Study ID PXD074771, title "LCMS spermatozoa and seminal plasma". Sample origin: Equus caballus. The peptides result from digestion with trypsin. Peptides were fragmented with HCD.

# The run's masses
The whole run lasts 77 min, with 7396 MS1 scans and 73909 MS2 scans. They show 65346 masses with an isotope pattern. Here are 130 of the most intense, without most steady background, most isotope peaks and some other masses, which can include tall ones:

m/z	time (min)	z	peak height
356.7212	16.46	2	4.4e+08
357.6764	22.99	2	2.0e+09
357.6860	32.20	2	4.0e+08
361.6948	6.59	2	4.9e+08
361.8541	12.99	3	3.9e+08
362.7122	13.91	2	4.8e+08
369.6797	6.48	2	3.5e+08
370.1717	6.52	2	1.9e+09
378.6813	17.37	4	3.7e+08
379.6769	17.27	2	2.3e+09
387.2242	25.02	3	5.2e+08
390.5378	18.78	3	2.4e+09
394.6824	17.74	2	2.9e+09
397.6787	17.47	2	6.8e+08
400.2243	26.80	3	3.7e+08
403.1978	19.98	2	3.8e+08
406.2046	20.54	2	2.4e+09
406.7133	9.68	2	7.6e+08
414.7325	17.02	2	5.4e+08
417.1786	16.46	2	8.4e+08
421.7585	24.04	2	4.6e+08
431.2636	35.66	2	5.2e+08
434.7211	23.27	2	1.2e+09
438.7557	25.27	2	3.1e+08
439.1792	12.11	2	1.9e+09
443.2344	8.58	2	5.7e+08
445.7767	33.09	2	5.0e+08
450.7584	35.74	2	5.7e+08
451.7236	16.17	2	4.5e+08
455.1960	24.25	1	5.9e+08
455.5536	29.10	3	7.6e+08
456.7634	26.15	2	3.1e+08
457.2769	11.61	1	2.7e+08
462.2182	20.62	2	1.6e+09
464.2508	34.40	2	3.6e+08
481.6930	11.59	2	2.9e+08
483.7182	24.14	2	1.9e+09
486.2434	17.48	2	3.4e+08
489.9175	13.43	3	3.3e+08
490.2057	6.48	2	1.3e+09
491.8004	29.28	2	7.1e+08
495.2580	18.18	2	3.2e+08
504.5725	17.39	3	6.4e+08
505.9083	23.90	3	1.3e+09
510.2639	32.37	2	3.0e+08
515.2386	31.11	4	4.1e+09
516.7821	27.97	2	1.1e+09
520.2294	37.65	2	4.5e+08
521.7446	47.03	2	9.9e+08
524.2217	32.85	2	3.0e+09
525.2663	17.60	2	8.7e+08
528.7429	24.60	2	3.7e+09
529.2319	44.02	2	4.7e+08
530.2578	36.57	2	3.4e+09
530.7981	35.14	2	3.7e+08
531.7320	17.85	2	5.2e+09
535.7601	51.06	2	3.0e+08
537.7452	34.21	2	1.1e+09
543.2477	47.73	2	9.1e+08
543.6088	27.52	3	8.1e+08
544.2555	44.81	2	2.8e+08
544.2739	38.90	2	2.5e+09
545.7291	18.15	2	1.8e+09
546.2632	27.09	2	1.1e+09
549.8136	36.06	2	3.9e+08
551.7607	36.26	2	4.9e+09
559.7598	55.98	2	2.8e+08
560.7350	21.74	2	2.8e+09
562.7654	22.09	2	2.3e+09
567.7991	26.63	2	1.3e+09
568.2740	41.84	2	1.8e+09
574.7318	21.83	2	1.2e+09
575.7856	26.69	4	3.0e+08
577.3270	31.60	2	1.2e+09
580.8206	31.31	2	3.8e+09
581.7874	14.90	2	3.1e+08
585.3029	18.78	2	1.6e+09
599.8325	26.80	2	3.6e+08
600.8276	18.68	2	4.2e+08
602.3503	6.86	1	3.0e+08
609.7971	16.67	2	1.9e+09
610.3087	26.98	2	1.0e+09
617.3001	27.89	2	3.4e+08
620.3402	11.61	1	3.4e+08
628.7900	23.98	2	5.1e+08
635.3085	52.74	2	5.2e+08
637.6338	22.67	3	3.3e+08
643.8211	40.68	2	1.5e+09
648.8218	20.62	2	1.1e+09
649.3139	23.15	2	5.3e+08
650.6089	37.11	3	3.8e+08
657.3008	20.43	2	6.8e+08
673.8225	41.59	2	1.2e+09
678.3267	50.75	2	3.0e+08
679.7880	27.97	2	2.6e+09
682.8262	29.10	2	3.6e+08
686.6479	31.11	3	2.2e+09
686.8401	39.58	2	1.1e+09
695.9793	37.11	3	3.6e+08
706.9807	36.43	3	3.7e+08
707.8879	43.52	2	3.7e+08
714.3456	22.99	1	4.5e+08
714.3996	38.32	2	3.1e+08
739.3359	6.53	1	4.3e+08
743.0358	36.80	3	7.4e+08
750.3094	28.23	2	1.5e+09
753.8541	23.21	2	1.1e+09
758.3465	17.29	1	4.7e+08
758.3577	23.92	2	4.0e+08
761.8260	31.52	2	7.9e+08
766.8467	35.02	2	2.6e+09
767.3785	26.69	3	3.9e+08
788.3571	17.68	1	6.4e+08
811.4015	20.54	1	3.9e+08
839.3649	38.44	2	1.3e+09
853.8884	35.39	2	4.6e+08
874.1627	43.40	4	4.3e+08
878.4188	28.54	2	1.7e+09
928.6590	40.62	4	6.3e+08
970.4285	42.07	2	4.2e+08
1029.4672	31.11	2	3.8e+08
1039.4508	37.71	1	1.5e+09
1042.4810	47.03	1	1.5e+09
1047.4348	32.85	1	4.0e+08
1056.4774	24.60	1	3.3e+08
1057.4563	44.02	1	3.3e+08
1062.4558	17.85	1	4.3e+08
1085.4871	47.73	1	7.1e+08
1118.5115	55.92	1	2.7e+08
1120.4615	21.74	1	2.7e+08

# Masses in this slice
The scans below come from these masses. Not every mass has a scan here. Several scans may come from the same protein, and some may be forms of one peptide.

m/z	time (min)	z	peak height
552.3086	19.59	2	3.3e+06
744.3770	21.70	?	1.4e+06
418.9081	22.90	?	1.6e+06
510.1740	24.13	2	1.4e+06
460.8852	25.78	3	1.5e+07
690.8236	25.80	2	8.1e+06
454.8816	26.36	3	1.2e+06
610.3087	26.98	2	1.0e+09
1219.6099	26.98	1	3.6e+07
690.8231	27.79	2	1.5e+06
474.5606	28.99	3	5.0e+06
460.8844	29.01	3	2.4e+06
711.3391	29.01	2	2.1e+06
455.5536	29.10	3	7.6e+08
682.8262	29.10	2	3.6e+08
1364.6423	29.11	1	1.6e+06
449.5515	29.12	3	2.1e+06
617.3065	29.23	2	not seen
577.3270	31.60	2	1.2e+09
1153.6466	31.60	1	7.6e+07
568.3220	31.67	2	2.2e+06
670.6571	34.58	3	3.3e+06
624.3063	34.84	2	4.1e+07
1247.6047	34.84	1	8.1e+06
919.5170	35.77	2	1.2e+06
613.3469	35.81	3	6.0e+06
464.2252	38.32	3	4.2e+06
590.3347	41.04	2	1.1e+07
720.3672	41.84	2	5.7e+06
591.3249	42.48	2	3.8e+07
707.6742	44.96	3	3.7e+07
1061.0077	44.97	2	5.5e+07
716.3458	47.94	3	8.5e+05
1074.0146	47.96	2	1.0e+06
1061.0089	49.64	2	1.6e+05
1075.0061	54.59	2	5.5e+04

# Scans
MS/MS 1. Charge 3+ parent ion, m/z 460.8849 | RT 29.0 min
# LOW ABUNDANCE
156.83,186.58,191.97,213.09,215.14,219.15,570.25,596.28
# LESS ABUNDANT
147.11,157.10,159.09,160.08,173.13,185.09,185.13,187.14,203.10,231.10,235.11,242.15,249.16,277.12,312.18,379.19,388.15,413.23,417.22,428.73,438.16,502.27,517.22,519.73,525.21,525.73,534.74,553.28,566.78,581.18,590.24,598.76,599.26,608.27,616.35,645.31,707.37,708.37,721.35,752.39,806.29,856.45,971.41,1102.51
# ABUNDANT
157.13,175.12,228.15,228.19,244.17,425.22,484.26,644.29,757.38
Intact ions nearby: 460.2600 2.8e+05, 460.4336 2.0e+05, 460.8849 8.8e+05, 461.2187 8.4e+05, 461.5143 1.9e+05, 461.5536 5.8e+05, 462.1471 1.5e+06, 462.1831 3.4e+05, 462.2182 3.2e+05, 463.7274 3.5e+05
Candidates:
  M(+15.99)TEFVLC(+57.02)ATHR, probability 0.99
Fragment matches:
- 175.12: y1
- 185.09: b2-CH4SO
- 312.18: y2
- 379.19: y6^2+
- 413.23: y3
- 428.73: y7^2+
- 484.26: y4
- 502.27: y8^2+
- 525.21: b4
- 566.78: y9^2+
- 644.29: y5
- 757.38: y6
- 856.45: y7

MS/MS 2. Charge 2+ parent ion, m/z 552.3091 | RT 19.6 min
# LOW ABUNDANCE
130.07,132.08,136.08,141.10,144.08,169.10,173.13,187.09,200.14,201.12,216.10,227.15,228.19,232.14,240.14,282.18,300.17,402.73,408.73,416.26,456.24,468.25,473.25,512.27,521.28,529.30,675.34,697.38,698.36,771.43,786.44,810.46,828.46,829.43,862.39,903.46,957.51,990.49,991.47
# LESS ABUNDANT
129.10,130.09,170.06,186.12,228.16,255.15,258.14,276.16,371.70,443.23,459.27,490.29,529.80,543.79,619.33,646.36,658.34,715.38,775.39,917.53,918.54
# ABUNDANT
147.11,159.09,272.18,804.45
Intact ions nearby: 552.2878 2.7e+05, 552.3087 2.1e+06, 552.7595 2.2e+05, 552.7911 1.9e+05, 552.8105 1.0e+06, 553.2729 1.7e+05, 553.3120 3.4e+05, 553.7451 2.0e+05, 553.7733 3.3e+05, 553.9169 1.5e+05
Candidates:
  WIK(+57.02)ETIEK, probability 0.75
Fragment matches:
- 129.10: y1-H2O
- 130.09: y1-NH3
- 147.11: y1
- 159.09: imm(W)
- 258.14: y2-H2O
- 272.18: a2
- 276.16: y2
- 300.17: b2
- 402.73: y6^2+
- 459.27: y7^2+
- 468.25: b3-NH3
- 473.25: y4-NH3
- 490.29: y4
- 543.79: parent-NH3^2+
- 619.33: y5
- 697.38: b5-H2O
- 698.36: b5-NH3
- 715.38: b5
- 786.44: y6-H2O
- 804.45: y6
- 810.46: b6-H2O
- 828.46: b6
- 917.53: y7
- 957.51: b7

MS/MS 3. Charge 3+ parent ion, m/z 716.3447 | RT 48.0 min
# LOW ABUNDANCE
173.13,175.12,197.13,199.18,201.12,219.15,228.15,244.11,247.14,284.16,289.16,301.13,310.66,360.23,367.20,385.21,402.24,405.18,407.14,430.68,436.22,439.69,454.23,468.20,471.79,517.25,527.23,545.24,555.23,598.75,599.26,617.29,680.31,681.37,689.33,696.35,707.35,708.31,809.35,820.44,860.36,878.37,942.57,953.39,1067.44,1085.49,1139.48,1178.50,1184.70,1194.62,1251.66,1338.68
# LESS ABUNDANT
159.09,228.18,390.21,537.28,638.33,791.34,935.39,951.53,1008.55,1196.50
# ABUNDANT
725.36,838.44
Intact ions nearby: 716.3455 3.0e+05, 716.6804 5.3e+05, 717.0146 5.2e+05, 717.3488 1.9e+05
Candidates:
  (+26.02)-LGSTC(+57.02)YTSGWGLISTFTNR, probability 0.85
Fragment matches:
- 159.09: imm(W)
- 173.13: internal IS-CO
- 175.12: y1
- 197.13: b2
- 201.12: internal IS
- 244.11: internal GW
- 284.16: b3
- 289.16: y2
- 301.13: internal GWG
- 310.66: y5-H2O^2+
- 367.20: b4-H2O
- 385.21: b4
- 390.21: y3
- 527.23: b5-H2O
- 537.28: y4
- 545.24: b5
- 638.33: y5
- 680.31: a6
- 707.35: y6-H2O
- 708.31: b6
- 725.36: y6
- 791.34: b7-H2O
- 809.35: b7
- 820.44: y7-H2O
- 838.44: y7
- 878.37: b8-H2O
- 935.39: b9-H2O
- 951.53: y8
- 1008.55: y9
- 1139.48: b10
- 1178.50: b11-H2O
- 1194.62: y10
- 1196.50: b11
- 1251.66: y11
- 1338.68: y12

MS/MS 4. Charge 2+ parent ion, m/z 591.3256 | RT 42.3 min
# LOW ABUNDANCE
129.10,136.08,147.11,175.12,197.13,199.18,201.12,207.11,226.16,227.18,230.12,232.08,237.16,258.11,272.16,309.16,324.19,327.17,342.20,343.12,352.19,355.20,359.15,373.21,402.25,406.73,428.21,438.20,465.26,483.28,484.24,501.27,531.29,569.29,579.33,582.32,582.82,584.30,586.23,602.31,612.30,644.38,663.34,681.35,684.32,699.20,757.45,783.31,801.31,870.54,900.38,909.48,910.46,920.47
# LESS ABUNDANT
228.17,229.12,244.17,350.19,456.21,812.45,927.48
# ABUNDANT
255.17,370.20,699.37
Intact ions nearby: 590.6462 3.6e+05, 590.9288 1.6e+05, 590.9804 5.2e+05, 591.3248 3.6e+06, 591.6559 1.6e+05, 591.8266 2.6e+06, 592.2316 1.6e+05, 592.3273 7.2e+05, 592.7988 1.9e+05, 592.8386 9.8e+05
Candidates:
  (+27.99)-ILDLPTQEPK, probability 0.65
Fragment matches:
- 129.10: y1-H2O
- 147.11: y1
- 201.12: internal LD-CO
- 226.16: y2-H2O
- 227.18: a2
- 229.12: internal LD
- 237.16: b2-H2O
- 244.17: y2
- 255.17: b2
- 258.11: internal QE
- 309.16: internal PTQ-H2O
- 327.17: internal PTQ
- 342.20: a3
- 350.19: y6^2+
- 352.19: b3-H2O
- 355.20: y3-H2O
- 359.15: internal TQE
- 370.20: b3
- 373.21: y3
- 406.73: y7^2+
- 456.21: internal PTQE
- 483.28: b4
- 484.24: y4-NH3
- 501.27: y4
- 582.32: parent-H2O^2+
- 582.82: parent-NH3^2+
- 584.30: y5-H2O
- 602.31: y5
- 681.35: y6-H2O
- 699.37: y6
- 812.45: y7
- 909.48: y8-H2O
- 910.46: y8-NH3
- 920.47: b8-H2O
- 927.48: y8

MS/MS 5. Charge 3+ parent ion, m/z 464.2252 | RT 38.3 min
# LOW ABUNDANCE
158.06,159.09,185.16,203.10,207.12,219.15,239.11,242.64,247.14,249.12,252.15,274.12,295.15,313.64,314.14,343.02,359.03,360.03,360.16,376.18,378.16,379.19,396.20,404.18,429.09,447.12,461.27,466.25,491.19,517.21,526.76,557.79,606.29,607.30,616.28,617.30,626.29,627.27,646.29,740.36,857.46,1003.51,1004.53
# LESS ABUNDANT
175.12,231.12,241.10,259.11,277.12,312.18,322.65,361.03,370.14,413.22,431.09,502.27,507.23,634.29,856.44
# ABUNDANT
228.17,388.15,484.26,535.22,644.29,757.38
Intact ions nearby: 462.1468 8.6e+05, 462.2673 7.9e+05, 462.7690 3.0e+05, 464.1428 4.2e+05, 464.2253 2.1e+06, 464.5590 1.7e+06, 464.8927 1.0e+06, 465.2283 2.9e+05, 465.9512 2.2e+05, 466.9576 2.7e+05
Against scan 1, this peptide measures about 10.02 Da heavier. Shared peaks include scan 1's y1, y2, y3, y4, y5, y6, y6^2+ and y7. Moved by the same mass: scan 1's b4 to 535.22.
Candidates:
  (+26.02)-MTEFVLC(+57.02)ATHR, probability 0.85
Fragment matches:
- 158.06: b1
- 175.12: y1
- 207.12: y3^2+
- 219.15: internal FV-CO
- 231.12: a2
- 239.11: internal TH
- 241.10: b2-H2O
- 242.64: y4^2+
- 247.14: internal FV
- 249.12: internal EF-CO
- 259.11: b2
- 274.12: internal LC(+57.02)
- 277.12: internal EF
- 295.15: y2-NH3
- 312.18: y2
- 313.64: y5-H2O^2+
- 314.14: y5-NH3^2+
- 322.65: y5^2+
- 360.16: a3
- 370.14: b3-H2O
- 376.18: internal EFV
- 378.16: internal TEF
- 379.19: y6^2+
- 388.15: b3
- 396.20: y3-NH3
- 413.22: y3
- 466.25: y4-H2O
- 484.26: y4
- 507.23: a4
- 517.21: b4-H2O
- 535.22: b4
- 616.28: b5-H2O
- 617.30: y10^2+
- 626.29: y5-H2O
- 627.27: y5-NH3
- 634.29: b5
- 644.29: y5
- 757.38: y6
- 856.44: y7
- 1003.51: y8

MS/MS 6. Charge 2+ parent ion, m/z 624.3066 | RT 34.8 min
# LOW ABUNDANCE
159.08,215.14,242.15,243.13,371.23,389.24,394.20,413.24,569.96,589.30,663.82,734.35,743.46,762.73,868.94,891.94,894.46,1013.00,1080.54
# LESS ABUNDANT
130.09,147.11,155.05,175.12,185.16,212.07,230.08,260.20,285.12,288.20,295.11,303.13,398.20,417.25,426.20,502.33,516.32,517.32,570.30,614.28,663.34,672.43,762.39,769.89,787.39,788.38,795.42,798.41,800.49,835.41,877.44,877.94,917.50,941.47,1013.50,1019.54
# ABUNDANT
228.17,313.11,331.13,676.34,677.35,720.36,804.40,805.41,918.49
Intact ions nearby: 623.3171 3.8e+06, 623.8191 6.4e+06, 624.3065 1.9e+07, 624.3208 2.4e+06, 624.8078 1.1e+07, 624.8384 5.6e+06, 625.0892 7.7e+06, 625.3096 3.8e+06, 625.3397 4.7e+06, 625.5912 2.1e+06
Candidates:
  (+27.99)-GSGTLQC(+57.02)VELR, probability 0.85
Fragment matches:
- 155.05: b2-H2O
- 175.12: y1
- 212.07: b3-H2O
- 230.08: b3
- 288.20: y2
- 303.13: a4
- 313.11: b4-H2O
- 331.13: b4
- 417.25: y3
- 426.20: b5-H2O
- 516.32: y4
- 676.34: y5
- 804.40: y6
- 917.50: y7

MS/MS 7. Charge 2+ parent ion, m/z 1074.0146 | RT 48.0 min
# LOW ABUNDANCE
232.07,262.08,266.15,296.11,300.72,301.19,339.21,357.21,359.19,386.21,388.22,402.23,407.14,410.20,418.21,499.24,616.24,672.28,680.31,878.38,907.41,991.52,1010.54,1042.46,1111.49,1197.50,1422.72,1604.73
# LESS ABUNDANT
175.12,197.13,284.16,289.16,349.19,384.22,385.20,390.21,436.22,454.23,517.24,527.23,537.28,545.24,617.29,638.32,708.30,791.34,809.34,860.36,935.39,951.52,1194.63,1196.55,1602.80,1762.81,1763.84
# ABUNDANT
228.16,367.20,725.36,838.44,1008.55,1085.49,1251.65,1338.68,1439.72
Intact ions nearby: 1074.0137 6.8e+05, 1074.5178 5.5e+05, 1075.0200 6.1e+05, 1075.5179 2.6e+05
The same neutral mass as scan 3, at another charge and at about the same time. Recurring here: scan 3's y5, y6, y7, y8, y9, y10, y11 and y12.
Candidates:
  (+26.02)-LGSTC(+57.02)YTSGWGLISTFTNR, probability 0.90
Fragment matches:
- 175.12: y1
- 197.13: b2
- 262.08: internal TC(+57.02)
- 266.15: b3-H2O
- 284.16: b3
- 289.16: y2
- 357.21: a4
- 367.20: b4-H2O
- 385.20: b4
- 390.21: y3
- 517.24: a5
- 527.23: b5-H2O
- 537.28: y4
- 545.24: b5
- 638.32: y5
- 680.31: a6
- 708.30: b6
- 725.36: y6
- 791.34: b7-H2O
- 809.34: b7
- 838.44: y7
- 878.38: b8-H2O
- 935.39: b9-H2O
- 951.52: y8
- 991.52: y9-NH3
- 1008.55: y9
- 1194.63: y10
- 1251.65: y11
- 1338.68: y12
- 1439.72: y13
- 1602.80: y14
- 1762.81: y15

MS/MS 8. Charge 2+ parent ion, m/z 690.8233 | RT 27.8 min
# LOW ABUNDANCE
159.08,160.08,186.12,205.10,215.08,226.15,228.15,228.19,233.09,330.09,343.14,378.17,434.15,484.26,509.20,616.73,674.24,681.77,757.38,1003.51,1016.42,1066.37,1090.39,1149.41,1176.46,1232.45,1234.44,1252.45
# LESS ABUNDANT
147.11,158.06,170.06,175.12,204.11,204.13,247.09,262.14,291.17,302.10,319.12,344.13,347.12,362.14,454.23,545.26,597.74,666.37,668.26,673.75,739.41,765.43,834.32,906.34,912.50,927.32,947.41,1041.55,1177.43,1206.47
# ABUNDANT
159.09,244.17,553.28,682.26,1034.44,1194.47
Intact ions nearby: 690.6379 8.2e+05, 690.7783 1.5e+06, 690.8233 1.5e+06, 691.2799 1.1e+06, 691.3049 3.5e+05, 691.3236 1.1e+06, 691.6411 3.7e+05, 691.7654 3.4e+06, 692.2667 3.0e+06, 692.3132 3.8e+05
Candidates:
  MTEFVLC(+57.02)ATH(+15.99)R, probability 0.55
  M(+15.99)TEFVLC(+57.02)ATHR, probability 0.35
Fragment matches under the best match:
- 175.12: y1
- 205.10: a2
- 215.08: b2-H2O
- 233.09: b2
- 344.13: b3-H2O
- 362.14: b3
- 509.20: b4

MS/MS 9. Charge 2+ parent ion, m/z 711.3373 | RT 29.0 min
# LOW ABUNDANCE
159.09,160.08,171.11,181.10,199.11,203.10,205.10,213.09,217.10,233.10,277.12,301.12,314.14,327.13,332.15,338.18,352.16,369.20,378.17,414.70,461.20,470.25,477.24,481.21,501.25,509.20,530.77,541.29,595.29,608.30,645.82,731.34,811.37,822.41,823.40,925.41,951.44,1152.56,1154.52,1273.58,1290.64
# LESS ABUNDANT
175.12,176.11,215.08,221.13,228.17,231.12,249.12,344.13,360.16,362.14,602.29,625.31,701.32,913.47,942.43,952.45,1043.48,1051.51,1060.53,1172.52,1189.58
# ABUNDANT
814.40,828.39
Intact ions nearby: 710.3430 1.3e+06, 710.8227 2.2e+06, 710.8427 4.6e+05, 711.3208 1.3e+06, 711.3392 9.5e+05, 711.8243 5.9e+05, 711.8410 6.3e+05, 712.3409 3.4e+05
Candidates:
  MTEFVLC(+57.02)ATH(+57.02)R, probability 0.90
Fragment matches:
- 175.12: y1
- 205.10: a2
- 215.08: b2-H2O
- 233.10: b2
- 344.13: b3-H2O
- 360.16: internal TEF-H2O
- 362.14: b3
- 369.20: y2
- 378.17: internal TEF
- 470.25: y3
- 477.24: internal TEFV
- 481.21: a4
- 509.20: b4
- 530.77: y8^2+
- 541.29: y4
- 595.29: y9^2+
- 645.82: y10^2+
- 701.32: y5
- 814.40: y6
- 913.47: y7
- 1060.53: y8
- 1189.58: y9
- 1290.64: y10

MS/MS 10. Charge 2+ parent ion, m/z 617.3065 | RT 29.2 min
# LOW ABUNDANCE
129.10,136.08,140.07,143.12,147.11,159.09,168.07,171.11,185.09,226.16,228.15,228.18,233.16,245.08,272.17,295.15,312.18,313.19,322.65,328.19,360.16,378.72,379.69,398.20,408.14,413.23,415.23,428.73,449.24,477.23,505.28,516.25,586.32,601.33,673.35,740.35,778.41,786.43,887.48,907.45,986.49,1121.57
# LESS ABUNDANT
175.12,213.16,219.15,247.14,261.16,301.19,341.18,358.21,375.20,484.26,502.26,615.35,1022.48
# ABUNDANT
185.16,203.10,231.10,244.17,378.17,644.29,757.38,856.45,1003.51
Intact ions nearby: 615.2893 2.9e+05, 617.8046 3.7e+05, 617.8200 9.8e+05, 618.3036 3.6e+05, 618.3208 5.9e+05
Relative to scan 1, this peptide measures about 147.03 Da lighter. Recurring here: scan 1's y2, y3, y4, y5, y6, y7, y7^2+ and y8^2+. Moved by the same mass: scan 1's b4 to 378.17 (b3 here).
Candidates:
  TEFVLC(+57.02)ATHR, probability 0.99
Fragment matches:
- 175.12: y1
- 185.16: internal VL-CO
- 203.10: a2
- 213.16: internal VL
- 219.15: internal FV-CO
- 231.10: b2
- 247.14: internal FV
- 295.15: y2-NH3
- 312.18: y2
- 322.65: y5^2+
- 360.16: b3-H2O
- 378.17: b3
- 413.23: y3
- 428.73: y7^2+
- 449.24: a4
- 477.23: b4
- 484.26: y4
- 502.26: y8^2+
- 644.29: y5
- 740.35: y6-NH3
- 757.38: y6
- 856.45: y7
- 986.49: y8-NH3
- 1003.51: y8

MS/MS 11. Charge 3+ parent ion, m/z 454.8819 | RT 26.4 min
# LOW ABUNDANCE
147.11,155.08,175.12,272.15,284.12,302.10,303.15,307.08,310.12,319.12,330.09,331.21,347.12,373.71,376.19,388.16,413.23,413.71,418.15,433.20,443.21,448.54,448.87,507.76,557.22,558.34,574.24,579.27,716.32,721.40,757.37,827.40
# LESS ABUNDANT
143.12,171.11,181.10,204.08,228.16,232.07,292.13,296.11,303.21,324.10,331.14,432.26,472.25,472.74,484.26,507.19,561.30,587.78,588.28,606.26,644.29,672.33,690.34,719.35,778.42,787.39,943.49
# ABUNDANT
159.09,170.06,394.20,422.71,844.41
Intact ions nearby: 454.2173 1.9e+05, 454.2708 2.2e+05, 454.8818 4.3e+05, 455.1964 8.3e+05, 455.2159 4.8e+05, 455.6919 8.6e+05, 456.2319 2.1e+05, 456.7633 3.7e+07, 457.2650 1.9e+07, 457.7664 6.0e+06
Candidates:
  M(+15.99)T(-18.01)EFVLC(+57.02)ATHR, probability 0.25
  M(+15.99)TE(-18.01)FVLC(+57.02)ATHR, probability 0.10
Fragment matches under the best match:
- 175.12: y1
- 413.23: y3
- 448.87: parent-H2O^3+
- 484.26: y4
- 507.19: b4
- 606.26: b5
- 644.29: y5
- 719.35: b6
- 757.37: y6

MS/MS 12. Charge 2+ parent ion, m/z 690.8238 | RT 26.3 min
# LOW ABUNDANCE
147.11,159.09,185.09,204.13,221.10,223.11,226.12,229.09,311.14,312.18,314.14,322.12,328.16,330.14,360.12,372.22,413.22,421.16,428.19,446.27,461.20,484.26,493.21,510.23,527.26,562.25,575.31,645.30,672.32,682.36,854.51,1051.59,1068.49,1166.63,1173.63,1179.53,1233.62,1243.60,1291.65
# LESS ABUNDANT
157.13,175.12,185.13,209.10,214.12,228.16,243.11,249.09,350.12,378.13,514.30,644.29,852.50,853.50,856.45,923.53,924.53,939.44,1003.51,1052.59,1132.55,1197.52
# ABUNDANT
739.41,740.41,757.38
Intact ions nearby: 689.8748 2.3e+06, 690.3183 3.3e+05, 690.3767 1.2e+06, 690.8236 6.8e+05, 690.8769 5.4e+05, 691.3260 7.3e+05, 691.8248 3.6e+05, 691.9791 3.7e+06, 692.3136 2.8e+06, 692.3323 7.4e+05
Same neutral mass as scan 1, at another charge, but 3 min earlier. The peaks in common include that scan's y1, y2, y3, y4, y5, y6 and y7.
Candidates:
  M(+15.99)TEFVLC(+57.02)ATHR, probability 0.99
Fragment matches:
- 175.12: y1
- 185.09: b2-CH4SO
- 221.10: a2
- 249.09: b2
- 312.18: y2
- 314.14: y5-NH3^2+
- 360.12: b3-H2O
- 378.13: b3
- 413.22: y3
- 484.26: y4
- 644.29: y5
- 757.38: y6
- 856.45: y7
- 1003.51: y8
- 1132.55: y9
- 1233.62: y10
Another precursor seems to contribute: VNNQALPQPIER (2+), giving b2 214.12, b3 328.16, y4 514.30, b5 527.26, y6 739.41, y8 923.53, y9 1051.59

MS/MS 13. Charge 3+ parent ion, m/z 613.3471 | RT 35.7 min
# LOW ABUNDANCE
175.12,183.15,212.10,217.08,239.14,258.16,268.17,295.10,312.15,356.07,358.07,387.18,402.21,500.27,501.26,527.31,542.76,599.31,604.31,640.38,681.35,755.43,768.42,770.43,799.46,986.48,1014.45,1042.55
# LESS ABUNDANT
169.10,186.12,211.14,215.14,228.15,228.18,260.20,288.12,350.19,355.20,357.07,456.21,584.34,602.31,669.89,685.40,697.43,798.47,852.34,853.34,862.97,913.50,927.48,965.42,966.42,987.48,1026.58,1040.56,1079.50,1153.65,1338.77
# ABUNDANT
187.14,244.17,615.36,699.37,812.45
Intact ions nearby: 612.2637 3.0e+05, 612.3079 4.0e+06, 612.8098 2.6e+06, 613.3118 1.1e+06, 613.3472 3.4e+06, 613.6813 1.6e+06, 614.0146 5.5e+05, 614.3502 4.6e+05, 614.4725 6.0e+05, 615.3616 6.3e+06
Candidates:
  ITDAVK(+57.02)ILDLPTQEPK, probability 0.90
Fragment matches:
- 183.15: internal LP-CO
- 187.14: a2
- 211.14: internal LP
- 215.14: b2
- 217.08: internal TD
- 244.17: y2
- 288.12: internal TDA
- 312.15: b3-H2O
- 350.19: y6^2+
- 355.20: y3-H2O
- 387.18: internal TDAV
- 456.21: internal PTQE
- 500.27: b5
- 501.26: y4
- 602.31: y5
- 669.89: y11^2+
- 681.35: y6-H2O
- 699.37: y6
- 798.47: b7
- 812.45: y7
- 862.97: y15^2+
- 927.48: y8
- 1026.58: b9
- 1040.56: y9
- 1153.65: y10
- 1338.77: y11

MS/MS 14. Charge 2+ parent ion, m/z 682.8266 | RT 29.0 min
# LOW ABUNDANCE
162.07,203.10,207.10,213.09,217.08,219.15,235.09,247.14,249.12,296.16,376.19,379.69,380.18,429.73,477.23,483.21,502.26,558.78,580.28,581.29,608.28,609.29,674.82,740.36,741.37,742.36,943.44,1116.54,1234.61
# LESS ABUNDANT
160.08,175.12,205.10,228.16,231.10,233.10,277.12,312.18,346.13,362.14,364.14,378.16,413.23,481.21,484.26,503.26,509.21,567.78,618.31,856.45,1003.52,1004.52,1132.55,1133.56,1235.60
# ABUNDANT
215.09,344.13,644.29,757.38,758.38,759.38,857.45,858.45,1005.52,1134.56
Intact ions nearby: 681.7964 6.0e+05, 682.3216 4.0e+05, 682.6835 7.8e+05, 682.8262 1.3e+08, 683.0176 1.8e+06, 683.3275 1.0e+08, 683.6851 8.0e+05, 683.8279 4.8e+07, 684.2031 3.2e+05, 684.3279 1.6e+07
Against scan 9, this peptide measures about 57.02 Da lighter. The peaks in common include that scan's b2, b3, b4 and y1. Shifted by that mass: scan 9's y2 to 312.18, y3 to 413.23, y4 to 484.26, y5 to 644.29, y6 to 757.38.
Candidates:
  MTEFVLC(+57.02)ATHR, probability 0.99
Fragment matches:
- 175.12: y1
- 205.10: a2
- 215.09: b2-H2O
- 233.10: b2
- 312.18: y2
- 344.13: b3-H2O
- 362.14: b3
- 376.19: internal EFV
- 378.16: internal TEF
- 413.23: y3
- 477.23: internal TEFV
- 481.21: a4
- 484.26: y4
- 502.26: y8^2+
- 509.21: b4
- 580.28: a5
- 608.28: b5
- 644.29: y5
- 757.38: y6
- 856.45: y7
- 1003.52: y8
- 1132.55: y9

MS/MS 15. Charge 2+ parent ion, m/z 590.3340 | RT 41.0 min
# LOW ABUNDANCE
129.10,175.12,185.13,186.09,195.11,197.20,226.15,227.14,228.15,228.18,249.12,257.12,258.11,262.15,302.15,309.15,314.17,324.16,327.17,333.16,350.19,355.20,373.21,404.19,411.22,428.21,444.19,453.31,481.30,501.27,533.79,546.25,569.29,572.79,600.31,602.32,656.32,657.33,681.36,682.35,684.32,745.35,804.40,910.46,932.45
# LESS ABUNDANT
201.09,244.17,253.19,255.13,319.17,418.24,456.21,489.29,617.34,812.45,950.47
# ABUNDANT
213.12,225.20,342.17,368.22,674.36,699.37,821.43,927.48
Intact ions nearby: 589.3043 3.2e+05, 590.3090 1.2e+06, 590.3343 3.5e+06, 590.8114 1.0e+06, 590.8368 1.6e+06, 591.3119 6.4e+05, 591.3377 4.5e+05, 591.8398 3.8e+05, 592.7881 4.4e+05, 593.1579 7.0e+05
Against scan 13, this peptide measures about 658.37 Da lighter. The peaks in common include that scan's y2, y4, y5, y6, y6^2+, y7 and y8. Moved by the same mass: scan 13's b9 to 368.22 (b3 here).
Candidates:
  (+26.02)-ILDLPTQEPK, probability 0.80
Fragment matches:
- 129.10: y1-H2O
- 225.20: a2
- 226.15: y2-H2O
- 227.14: y2-NH3
- 244.17: y2
- 253.19: b2
- 309.15: internal PTQ-H2O
- 327.17: internal PTQ
- 350.19: y6^2+
- 355.20: y3-H2O
- 368.22: b3
- 373.21: y3
- 453.31: a4
- 456.21: internal PTQE
- 481.30: b4
- 501.27: y4
- 602.32: y5
- 681.36: y6-H2O
- 682.35: y6-NH3
- 699.37: y6
- 812.45: y7
- 927.48: y8

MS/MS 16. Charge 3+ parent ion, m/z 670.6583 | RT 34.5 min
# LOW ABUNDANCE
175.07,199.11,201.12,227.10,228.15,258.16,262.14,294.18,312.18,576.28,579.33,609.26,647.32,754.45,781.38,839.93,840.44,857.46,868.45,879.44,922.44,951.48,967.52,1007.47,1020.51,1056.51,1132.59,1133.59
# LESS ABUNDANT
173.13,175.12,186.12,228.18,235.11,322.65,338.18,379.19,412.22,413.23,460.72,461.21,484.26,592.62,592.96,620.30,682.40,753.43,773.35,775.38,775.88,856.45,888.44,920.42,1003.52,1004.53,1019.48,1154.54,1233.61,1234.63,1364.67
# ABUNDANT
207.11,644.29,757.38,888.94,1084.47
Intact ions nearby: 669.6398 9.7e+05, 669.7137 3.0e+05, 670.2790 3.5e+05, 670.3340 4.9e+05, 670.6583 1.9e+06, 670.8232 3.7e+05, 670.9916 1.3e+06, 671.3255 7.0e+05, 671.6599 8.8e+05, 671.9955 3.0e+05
Relative to scan 14, this peptide measures about 645.31 Da heavier. The peaks in common include that scan's y1, y2, y3, y4, y5, y6, y7 and y8. Moved by the same mass: that scan's b3 to 1007.47 (b8 here).
Candidates:
  AYPEK(+57.02)MTEFVLC(+57.02)ATHR, probability 0.85
Fragment matches:
- 175.12: y1
- 199.11: internal PE-CO
- 207.11: y3^2+
- 227.10: internal PE
- 235.11: b2
- 312.18: y2
- 322.65: y5^2+
- 379.19: y6^2+
- 412.22: internal PEK(+57.02)
- 413.23: y3
- 484.26: y4
- 644.29: y5
- 757.38: y6
- 773.35: internal PEK(+57.02)MTE
- 775.38: y12^2+
- 775.88: y12^2+ M+1
- 856.45: y7
- 879.44: y14-H2O^2+
- 888.44: y14^2+
- 888.94: y14^2+ M+1
- 1003.52: y8
- 1007.47: b8
- 1233.61: y10
- 1364.67: y11

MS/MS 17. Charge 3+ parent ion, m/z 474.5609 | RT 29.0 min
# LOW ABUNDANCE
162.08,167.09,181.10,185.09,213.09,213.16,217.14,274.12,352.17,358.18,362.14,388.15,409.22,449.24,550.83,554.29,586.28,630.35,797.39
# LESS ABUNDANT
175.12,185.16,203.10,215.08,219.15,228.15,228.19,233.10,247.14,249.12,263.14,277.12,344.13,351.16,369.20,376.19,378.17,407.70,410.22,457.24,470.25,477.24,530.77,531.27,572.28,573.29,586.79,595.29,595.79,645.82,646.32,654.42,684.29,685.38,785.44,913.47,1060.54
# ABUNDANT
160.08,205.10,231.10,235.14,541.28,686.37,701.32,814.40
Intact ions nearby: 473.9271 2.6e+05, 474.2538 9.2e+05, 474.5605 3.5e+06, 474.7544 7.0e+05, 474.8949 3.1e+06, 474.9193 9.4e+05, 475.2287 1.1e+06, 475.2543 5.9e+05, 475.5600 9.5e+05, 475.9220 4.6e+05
Same neutral mass as scan 9, in a different charge state and at about the same time. Shared peaks include that scan's y4, y5, y6, y7, y8, y8^2+, y9^2+ and y10^2+.
Candidates:
  MTEFVLC(+57.02)ATH(+57.02)R, probability 0.90
Fragment matches:
- 175.12: y1
- 185.16: internal VL-CO
- 203.10: internal TE-CO
- 205.10: a2
- 213.09: internal TE-H2O
- 213.16: internal VL
- 215.08: b2-H2O
- 219.15: internal FV-CO
- 231.10: internal TE
- 233.10: b2
- 247.14: internal FV
- 249.12: internal EF-CO
- 274.12: internal LC(+57.02)
- 277.12: internal EF
- 344.13: b3-H2O
- 351.16: y5^2+
- 352.17: y2-NH3
- 358.18: internal EFV-H2O
- 362.14: b3
- 369.20: y2
- 376.19: internal EFV
- 378.17: internal TEF
- 407.70: y6^2+
- 457.24: y7^2+
- 470.25: y3
- 477.24: internal TEFV
- 530.77: y8^2+
- 531.27: y8^2+ M+1
- 541.28: y4
- 586.28: y9-H2O^2+
- 595.29: y9^2+
- 595.79: y9^2+ M+1
- 645.82: y10^2+
- 646.32: y10^2+ M+1
- 684.29: y5-NH3
- 701.32: y5
- 814.40: y6
- 913.47: y7
- 1060.54: y8

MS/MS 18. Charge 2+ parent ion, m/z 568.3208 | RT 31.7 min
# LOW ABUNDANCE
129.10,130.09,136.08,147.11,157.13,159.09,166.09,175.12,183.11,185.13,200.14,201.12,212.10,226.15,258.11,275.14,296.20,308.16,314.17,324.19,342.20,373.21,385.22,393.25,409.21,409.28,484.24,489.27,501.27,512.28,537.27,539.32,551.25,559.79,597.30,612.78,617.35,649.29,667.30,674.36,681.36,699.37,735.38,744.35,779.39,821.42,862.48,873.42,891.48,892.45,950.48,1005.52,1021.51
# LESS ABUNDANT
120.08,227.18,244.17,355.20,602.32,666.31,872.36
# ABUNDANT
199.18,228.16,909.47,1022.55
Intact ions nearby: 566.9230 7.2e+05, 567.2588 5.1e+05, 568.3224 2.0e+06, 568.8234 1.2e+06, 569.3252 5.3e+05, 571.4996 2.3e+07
Against scan 13, the neutral mass is about 702.39 Da lighter. The peaks in common include that scan's y2, y4, y5 and y6. Moved by the same mass: scan 13's b9 to 324.19 (b3 here).
Candidates:
  ILD(-18.01)LPTQEPK, probability 0.80
Fragment matches:
- 129.10: y1-H2O
- 130.09: y1-NH3
- 147.11: y1
- 199.18: a2
- 226.15: y2-H2O
- 227.18: b2
- 244.17: y2
- 258.11: internal QE
- 296.20: a3
- 308.16: internal D(-18.01)LP
- 324.19: b3
- 355.20: y3-H2O
- 373.21: y3
- 409.21: internal D(-18.01)LPT
- 484.24: y4-NH3
- 501.27: y4
- 602.32: y5
- 681.36: y6-H2O
- 699.37: y6
- 909.47: y8
- 1005.52: y9-NH3
- 1022.55: y9

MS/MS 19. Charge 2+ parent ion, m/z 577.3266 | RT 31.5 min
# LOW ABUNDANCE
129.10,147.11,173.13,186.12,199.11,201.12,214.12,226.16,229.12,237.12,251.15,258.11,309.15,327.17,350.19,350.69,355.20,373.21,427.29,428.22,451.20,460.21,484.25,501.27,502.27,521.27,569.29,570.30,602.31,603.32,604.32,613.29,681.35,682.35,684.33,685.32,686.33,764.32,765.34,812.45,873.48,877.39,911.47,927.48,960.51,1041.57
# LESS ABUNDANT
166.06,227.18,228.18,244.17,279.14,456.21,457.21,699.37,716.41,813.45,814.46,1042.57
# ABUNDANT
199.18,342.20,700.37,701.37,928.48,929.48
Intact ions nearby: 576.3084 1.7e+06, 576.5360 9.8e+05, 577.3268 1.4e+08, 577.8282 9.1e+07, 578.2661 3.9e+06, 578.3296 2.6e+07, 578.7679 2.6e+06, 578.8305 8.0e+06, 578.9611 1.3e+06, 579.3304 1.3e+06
Compared with scan 13, this peptide measures about 684.38 Da lighter. Shared peaks include that scan's y2, y4, y5, y6, y6^2+, y7 and y8. Moved by the same mass: that scan's b9 to 342.20 (b3 here).
Candidates:
  ILDLPTQEPK, probability 0.99
Fragment matches:
- 129.10: y1-H2O
- 147.11: y1
- 199.18: a2
- 226.16: y2-H2O
- 227.18: b2
- 244.17: y2
- 309.15: internal PTQ-H2O
- 327.17: internal PTQ
- 342.20: b3
- 350.19: y6^2+
- 355.20: y3-H2O
- 373.21: y3
- 456.21: internal PTQE
- 484.25: y4-NH3
- 501.27: y4
- 602.31: y5
- 681.35: y6-H2O
- 699.37: y6
- 812.45: y7
- 927.48: y8

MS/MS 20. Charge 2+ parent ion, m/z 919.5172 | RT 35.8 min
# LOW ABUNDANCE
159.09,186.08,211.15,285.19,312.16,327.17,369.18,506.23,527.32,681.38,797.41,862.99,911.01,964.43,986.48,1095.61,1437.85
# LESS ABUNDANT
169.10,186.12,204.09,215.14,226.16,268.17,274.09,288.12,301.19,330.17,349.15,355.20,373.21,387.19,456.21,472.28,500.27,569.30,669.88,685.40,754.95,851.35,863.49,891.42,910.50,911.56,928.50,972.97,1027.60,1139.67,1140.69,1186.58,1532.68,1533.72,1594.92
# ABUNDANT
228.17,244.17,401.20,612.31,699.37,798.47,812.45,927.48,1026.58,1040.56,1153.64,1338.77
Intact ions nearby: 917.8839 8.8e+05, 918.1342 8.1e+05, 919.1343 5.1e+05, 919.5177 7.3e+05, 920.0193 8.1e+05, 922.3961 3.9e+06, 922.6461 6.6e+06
Same neutral mass as scan 13, in a different charge state and at about the same time. Recurring here: scan 13's y6, y7, y8, y9, y10, y11, y11^2+ and y15^2+.
Candidates:
  ITDAVK(+57.02)ILDLPTQEPK, probability 0.90
Fragment matches:
- 211.15: internal LP
- 215.14: b2
- 226.16: y2-H2O
- 244.17: y2
- 285.19: internal VK(+57.02)
- 288.12: internal TDA
- 312.16: b3-H2O
- 327.17: internal PTQ
- 330.17: b3
- 355.20: y3-H2O
- 373.21: y3
- 387.19: internal TDAV
- 401.20: b4
- 456.21: internal PTQE
- 500.27: b5
- 527.32: internal K(+57.02)ILD
- 669.88: y11^2+
- 685.40: b6
- 699.37: y6
- 754.95: y13^2+
- 798.47: b7
- 812.45: y7
- 862.99: y15^2+
- 863.49: y15^2+ M+1
- 911.01: parent-NH3^2+
- 911.56: b8
- 927.48: y8
- 1026.58: b9
- 1040.56: y9
- 1139.67: b10
- 1153.64: y10
- 1338.77: y11
- 1437.85: y12

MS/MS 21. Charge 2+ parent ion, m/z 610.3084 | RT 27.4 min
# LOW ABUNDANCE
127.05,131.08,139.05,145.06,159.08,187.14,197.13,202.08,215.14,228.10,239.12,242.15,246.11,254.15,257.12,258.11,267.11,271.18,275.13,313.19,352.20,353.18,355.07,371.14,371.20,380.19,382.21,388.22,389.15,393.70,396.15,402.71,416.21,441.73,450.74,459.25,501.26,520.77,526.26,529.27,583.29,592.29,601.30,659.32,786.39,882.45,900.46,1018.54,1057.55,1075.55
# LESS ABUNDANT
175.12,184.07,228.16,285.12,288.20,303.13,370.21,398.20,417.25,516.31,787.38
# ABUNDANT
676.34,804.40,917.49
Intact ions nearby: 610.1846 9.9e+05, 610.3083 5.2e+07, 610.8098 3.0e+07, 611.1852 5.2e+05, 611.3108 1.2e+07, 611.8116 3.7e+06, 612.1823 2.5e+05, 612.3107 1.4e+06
Relative to scan 6, the neutral mass is about 28.00 Da lighter. Recurring here: that scan's y1, y2, y3, y4, y5, y6 and y7. Moved by the same mass: scan 6's b3 to 202.08, b4 to 303.13.
Candidates:
  GSGTLQC(+57.02)VELR, probability 0.99
Fragment matches:
- 127.05: b2-H2O
- 131.08: internal GT-CO
- 145.06: b2
- 159.08: internal GT
- 175.12: y1
- 184.07: b3-H2O
- 187.14: internal TL-CO
- 197.13: internal TL-H2O
- 202.08: b3
- 215.14: internal TL
- 228.10: internal SGT-H2O
- 242.15: internal LQ
- 246.11: internal SGT
- 271.18: y2-NH3
- 275.13: a4
- 285.12: b4-H2O
- 288.20: y2
- 303.13: b4
- 371.14: internal C(+57.02)VE-H2O
- 388.22: a5
- 389.15: internal C(+57.02)VE
- 393.70: y6-H2O^2+
- 398.20: b5-H2O
- 402.71: y6^2+
- 416.21: b5
- 417.25: y3
- 450.74: y7-NH3^2+
- 459.25: y7^2+
- 516.31: y4
- 526.26: b6-H2O
- 529.27: y9-H2O^2+
- 601.30: parent-H2O^2+
- 659.32: y5-NH3
- 676.34: y5
- 786.39: y6-H2O
- 787.38: y6-NH3
- 804.40: y6
- 900.46: y7-NH3
- 917.49: y7
- 1018.54: y8
- 1057.55: y9-H2O
- 1075.55: y9

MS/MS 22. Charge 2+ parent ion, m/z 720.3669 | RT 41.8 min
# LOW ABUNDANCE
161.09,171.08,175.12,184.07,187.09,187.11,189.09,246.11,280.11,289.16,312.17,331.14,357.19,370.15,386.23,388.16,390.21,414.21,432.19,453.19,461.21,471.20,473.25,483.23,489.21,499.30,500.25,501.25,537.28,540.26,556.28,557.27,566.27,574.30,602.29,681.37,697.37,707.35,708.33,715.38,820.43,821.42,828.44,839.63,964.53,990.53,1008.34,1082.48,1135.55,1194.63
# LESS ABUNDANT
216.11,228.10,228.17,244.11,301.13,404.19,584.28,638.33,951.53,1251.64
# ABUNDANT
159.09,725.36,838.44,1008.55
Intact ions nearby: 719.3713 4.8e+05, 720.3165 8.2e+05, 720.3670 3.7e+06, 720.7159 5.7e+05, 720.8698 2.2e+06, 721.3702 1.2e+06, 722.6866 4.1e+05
Compared with scan 3, this peptide measures about 707.29 Da lighter. The peaks in common include that scan's y4, y5, y6, y7, y8, y9, y10 and y11. Moved by the same mass: scan 3's b10 to 432.19 (b4 here), b11 to 489.21 (b5 here).
Candidates:
  TSGWGLISTFTNR, probability 0.99
Fragment matches:
- 159.09: imm(W)
- 161.09: a2
- 171.08: b2-H2O
- 175.12: y1
- 189.09: b2
- 216.11: internal GW-CO
- 228.10: b3-H2O
- 244.11: internal GW
- 246.11: b3
- 289.16: y2
- 301.13: internal GWG
- 331.14: internal SGW
- 357.19: internal WGL
- 388.16: internal SGWG
- 390.21: y3
- 404.19: a4
- 414.21: internal GWGL
- 432.19: b4
- 461.21: a5
- 471.20: b5-H2O
- 489.21: b5
- 537.28: y4
- 574.30: a6
- 584.28: b6-H2O
- 602.29: b6
- 638.33: y5
- 697.37: b7-H2O
- 707.35: y6-H2O
- 708.33: y6-NH3
- 715.38: b7
- 725.36: y6
- 820.43: y7-H2O
- 821.42: y7-NH3
- 838.44: y7
- 951.53: y8
- 990.53: y9-H2O
- 1008.55: y9
- 1194.63: y10
- 1251.64: y11

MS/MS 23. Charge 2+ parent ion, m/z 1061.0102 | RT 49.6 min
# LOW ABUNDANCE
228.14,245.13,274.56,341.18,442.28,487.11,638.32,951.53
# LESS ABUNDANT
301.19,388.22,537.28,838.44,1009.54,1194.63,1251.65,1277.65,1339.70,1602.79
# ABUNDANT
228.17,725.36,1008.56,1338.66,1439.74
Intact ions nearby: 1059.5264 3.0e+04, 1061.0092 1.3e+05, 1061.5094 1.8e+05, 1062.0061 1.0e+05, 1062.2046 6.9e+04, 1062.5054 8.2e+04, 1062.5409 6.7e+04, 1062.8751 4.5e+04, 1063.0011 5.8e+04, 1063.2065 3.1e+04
Compared with scan 3, this peptide measures about 26.01 Da lighter. Shared peaks include scan 3's y4, y5, y6, y7, y8, y10 and y11.
Candidates:
  LGSTC(+57.02)YTSGWGLISTFTNR, probability 0.99
Fragment matches:
- 341.18: b4-H2O
- 537.28: y4
- 638.32: y5
- 725.36: y6
- 838.44: y7
- 951.53: y8
- 1194.63: y10
- 1251.65: y11
- 1439.74: y13
- 1602.79: y14

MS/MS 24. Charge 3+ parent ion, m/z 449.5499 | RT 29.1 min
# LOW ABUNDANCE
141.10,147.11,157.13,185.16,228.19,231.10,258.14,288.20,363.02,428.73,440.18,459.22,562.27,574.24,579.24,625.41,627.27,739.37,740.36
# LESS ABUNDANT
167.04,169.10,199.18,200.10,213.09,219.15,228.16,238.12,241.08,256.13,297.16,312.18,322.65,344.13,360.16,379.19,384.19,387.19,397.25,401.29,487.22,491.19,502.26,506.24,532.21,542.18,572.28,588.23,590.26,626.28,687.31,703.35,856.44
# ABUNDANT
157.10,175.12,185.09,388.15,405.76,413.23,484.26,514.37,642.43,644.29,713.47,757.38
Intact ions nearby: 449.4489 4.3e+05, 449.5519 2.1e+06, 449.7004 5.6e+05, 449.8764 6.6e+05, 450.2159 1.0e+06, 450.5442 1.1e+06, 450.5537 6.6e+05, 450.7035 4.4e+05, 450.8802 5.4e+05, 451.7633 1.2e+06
Relative to scan 14, this peptide measures about 18.01 Da lighter. The peaks in common include scan 14's y1, y2, y3, y4, y5, y6, y7 and y8^2+. Moved by the same mass: scan 14's b3 to 344.13, b4 to 491.19, b5 to 590.26.
Candidates:
  MT(-18.01)EFVLC(+57.02)ATHR, probability 0.60
  MTE(-18.01)FVLC(+57.02)ATHR, probability 0.30
Fragment matches under the best match:
- 175.12: y1
- 312.18: y2
- 322.65: y5^2+
- 344.13: b3
- 360.16: internal T(-18.01)EF
- 379.19: y6^2+
- 413.23: y3
- 428.73: y7^2+
- 459.22: internal T(-18.01)EFV
- 484.26: y4
- 491.19: b4
- 502.26: y8^2+
- 562.27: a5
- 590.26: b5
- 626.28: y5-H2O
- 627.27: y5-NH3
- 644.29: y5
- 703.35: b6
- 739.37: y6-H2O
- 740.36: y6-NH3
- 757.38: y6
- 856.44: y7

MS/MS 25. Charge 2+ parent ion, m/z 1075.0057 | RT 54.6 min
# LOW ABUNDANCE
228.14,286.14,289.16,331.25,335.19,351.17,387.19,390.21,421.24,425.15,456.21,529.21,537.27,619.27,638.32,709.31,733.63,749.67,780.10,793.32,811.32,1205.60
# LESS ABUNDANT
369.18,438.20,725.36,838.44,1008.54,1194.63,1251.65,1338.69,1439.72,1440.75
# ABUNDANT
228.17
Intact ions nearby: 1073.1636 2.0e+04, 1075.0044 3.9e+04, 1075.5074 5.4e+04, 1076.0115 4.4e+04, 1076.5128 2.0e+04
Against scan 23, the neutral mass is about 27.99 Da heavier. Shared peaks include scan 23's y4, y5, y6, y7, y10, y11 and y13.
Candidates:
  (+27.99)-LGSTC(+57.02)YTSGWGLISTFTNR, probability 0.85
Fragment matches:
- 286.14: b3
- 289.16: y2
- 369.18: b4-H2O
- 387.19: b4
- 390.21: y3
- 425.15: internal TC(+57.02)Y
- 529.21: b5-H2O
- 537.27: y4
- 638.32: y5
- 725.36: y6
- 793.32: b7-H2O
- 811.32: b7
- 838.44: y7
- 1008.54: y9
- 1194.63: y10
- 1251.65: y11
- 1338.69: y12
- 1439.72: y13

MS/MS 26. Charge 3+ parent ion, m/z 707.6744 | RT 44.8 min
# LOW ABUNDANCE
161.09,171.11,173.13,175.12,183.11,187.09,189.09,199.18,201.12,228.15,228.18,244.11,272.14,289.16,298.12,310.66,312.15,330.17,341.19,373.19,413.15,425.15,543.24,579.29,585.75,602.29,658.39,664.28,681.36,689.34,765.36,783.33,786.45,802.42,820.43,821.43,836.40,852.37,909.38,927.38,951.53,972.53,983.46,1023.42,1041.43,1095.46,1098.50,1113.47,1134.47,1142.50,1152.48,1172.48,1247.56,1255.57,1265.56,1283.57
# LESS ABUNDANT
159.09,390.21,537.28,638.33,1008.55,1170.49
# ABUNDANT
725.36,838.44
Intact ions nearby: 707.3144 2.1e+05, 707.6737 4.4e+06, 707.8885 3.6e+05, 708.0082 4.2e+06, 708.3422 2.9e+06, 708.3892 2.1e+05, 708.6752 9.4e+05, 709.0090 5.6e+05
Same neutral mass as scan 23, in a different charge state, but 5 min earlier. The peaks in common include scan 23's y4, y5, y6, y7 and y8.
Candidates:
  LGSTC(+57.02)YTSGWGLISTFTNR, probability 0.99
Fragment matches:
- 159.09: imm(W)
- 161.09: internal ST-CO
- 171.11: b2
- 175.12: y1
- 189.09: internal ST
- 244.11: internal GW
- 272.14: y2-NH3
- 289.16: y2
- 310.66: y5-H2O^2+
- 341.19: b4-H2O
- 373.19: y3-NH3
- 390.21: y3
- 425.15: internal TC(+57.02)Y
- 537.28: y4
- 638.33: y5
- 664.28: b6-H2O
- 725.36: y6
- 783.33: b7
- 820.43: y7-H2O
- 838.44: y7
- 909.38: b9-H2O
- 927.38: b9
- 951.53: y8
- 1008.55: y9
- 1095.46: b10-H2O
- 1113.47: b10
- 1142.50: a11
- 1152.48: b11-H2O
- 1170.49: b11
- 1255.57: a12
- 1265.56: b12-H2O
- 1283.57: b12
Another precursor seems to contribute: VTEIWQELLQR (2+), giving b2 201.12, b3 330.17, y5 658.39, y6 786.45, y7 972.53

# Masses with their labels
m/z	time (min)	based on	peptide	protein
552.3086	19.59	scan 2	WIK(+57.02)ETIEK (uncertain)	KLK1E2, if the peptide is right
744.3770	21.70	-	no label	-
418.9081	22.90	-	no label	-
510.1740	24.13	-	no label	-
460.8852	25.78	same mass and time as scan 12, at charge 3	M(+15.99)TEFVLC(+57.02)ATHR	KLK1E2
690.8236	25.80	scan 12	M(+15.99)TEFVLC(+57.02)ATHR	KLK1E2
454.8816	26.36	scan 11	M(+15.99)T(-18.01)EFVLC(+57.02)ATHR (only a guess)	KLK1E2, if the peptide is right
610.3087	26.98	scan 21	GSGTLQC(+57.02)VELR	KLK1E2
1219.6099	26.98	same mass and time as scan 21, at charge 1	GSGTLQC(+57.02)VELR	KLK1E2
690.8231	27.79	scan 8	MTEFVLC(+57.02)ATH(+15.99)R (site uncertain)	KLK1E2
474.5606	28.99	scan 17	MTEFVLC(+57.02)ATH(+57.02)R	KLK1E2
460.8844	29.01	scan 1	M(+15.99)TEFVLC(+57.02)ATHR	KLK1E2
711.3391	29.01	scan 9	MTEFVLC(+57.02)ATH(+57.02)R	KLK1E2
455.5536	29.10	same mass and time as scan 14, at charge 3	MTEFVLC(+57.02)ATHR	KLK1E2
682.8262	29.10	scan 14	MTEFVLC(+57.02)ATHR	KLK1E2
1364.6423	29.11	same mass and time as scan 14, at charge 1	MTEFVLC(+57.02)ATHR	KLK1E2
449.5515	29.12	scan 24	MT(-18.01)EFVLC(+57.02)ATHR (site uncertain)	KLK1E2
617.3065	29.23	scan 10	TEFVLC(+57.02)ATHR	KLK1E2
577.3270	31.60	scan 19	ILDLPTQEPK	KLK1E2
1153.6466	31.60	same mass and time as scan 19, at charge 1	ILDLPTQEPK	KLK1E2
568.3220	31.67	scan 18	ILD(-18.01)LPTQEPK (uncertain)	KLK1E2, if the peptide is right
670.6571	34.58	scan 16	AYPEK(+57.02)MTEFVLC(+57.02)ATHR	KLK1E2
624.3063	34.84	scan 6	(+27.99)-GSGTLQC(+57.02)VELR	KLK1E2
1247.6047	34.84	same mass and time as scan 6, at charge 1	(+27.99)-GSGTLQC(+57.02)VELR	KLK1E2
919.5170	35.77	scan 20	ITDAVK(+57.02)ILDLPTQEPK	KLK1E2
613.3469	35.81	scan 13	ITDAVK(+57.02)ILDLPTQEPK	KLK1E2
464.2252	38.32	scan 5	(+26.02)-MTEFVLC(+57.02)ATHR	KLK1E2
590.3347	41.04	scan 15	(+26.02)-ILDLPTQEPK (uncertain)	KLK1E2, if the peptide is right
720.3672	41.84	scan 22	TSGWGLISTFTNR	KLK1E2
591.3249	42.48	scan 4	(+27.99)-ILDLPTQEPK (uncertain)	KLK1E2, if the peptide is right
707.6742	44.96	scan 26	LGSTC(+57.02)YTSGWGLISTFTNR	KLK1E2
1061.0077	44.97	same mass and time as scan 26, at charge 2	LGSTC(+57.02)YTSGWGLISTFTNR	KLK1E2
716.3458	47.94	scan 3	(+26.02)-LGSTC(+57.02)YTSGWGLISTFTNR	KLK1E2
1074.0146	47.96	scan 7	(+26.02)-LGSTC(+57.02)YTSGWGLISTFTNR	KLK1E2
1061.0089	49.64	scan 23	LGSTC(+57.02)YTSGWGLISTFTNR	KLK1E2
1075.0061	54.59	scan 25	(+27.99)-LGSTC(+57.02)YTSGWGLISTFTNR	KLK1E2

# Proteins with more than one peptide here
- Scans 1, 3, 5, 6, 7, 8, 9, 10, 12, 13, 14, 16, 17, 19, 20, 21, 22, 23, 24, 25 and 26: 8 peptides of Kallikrein-1E2 (KLK1E2, Q6H321). These scans cover residues 132-177 and 187-202 of its 261 residues. Scans 2, 4, 11, 15 and 18 may belong here too.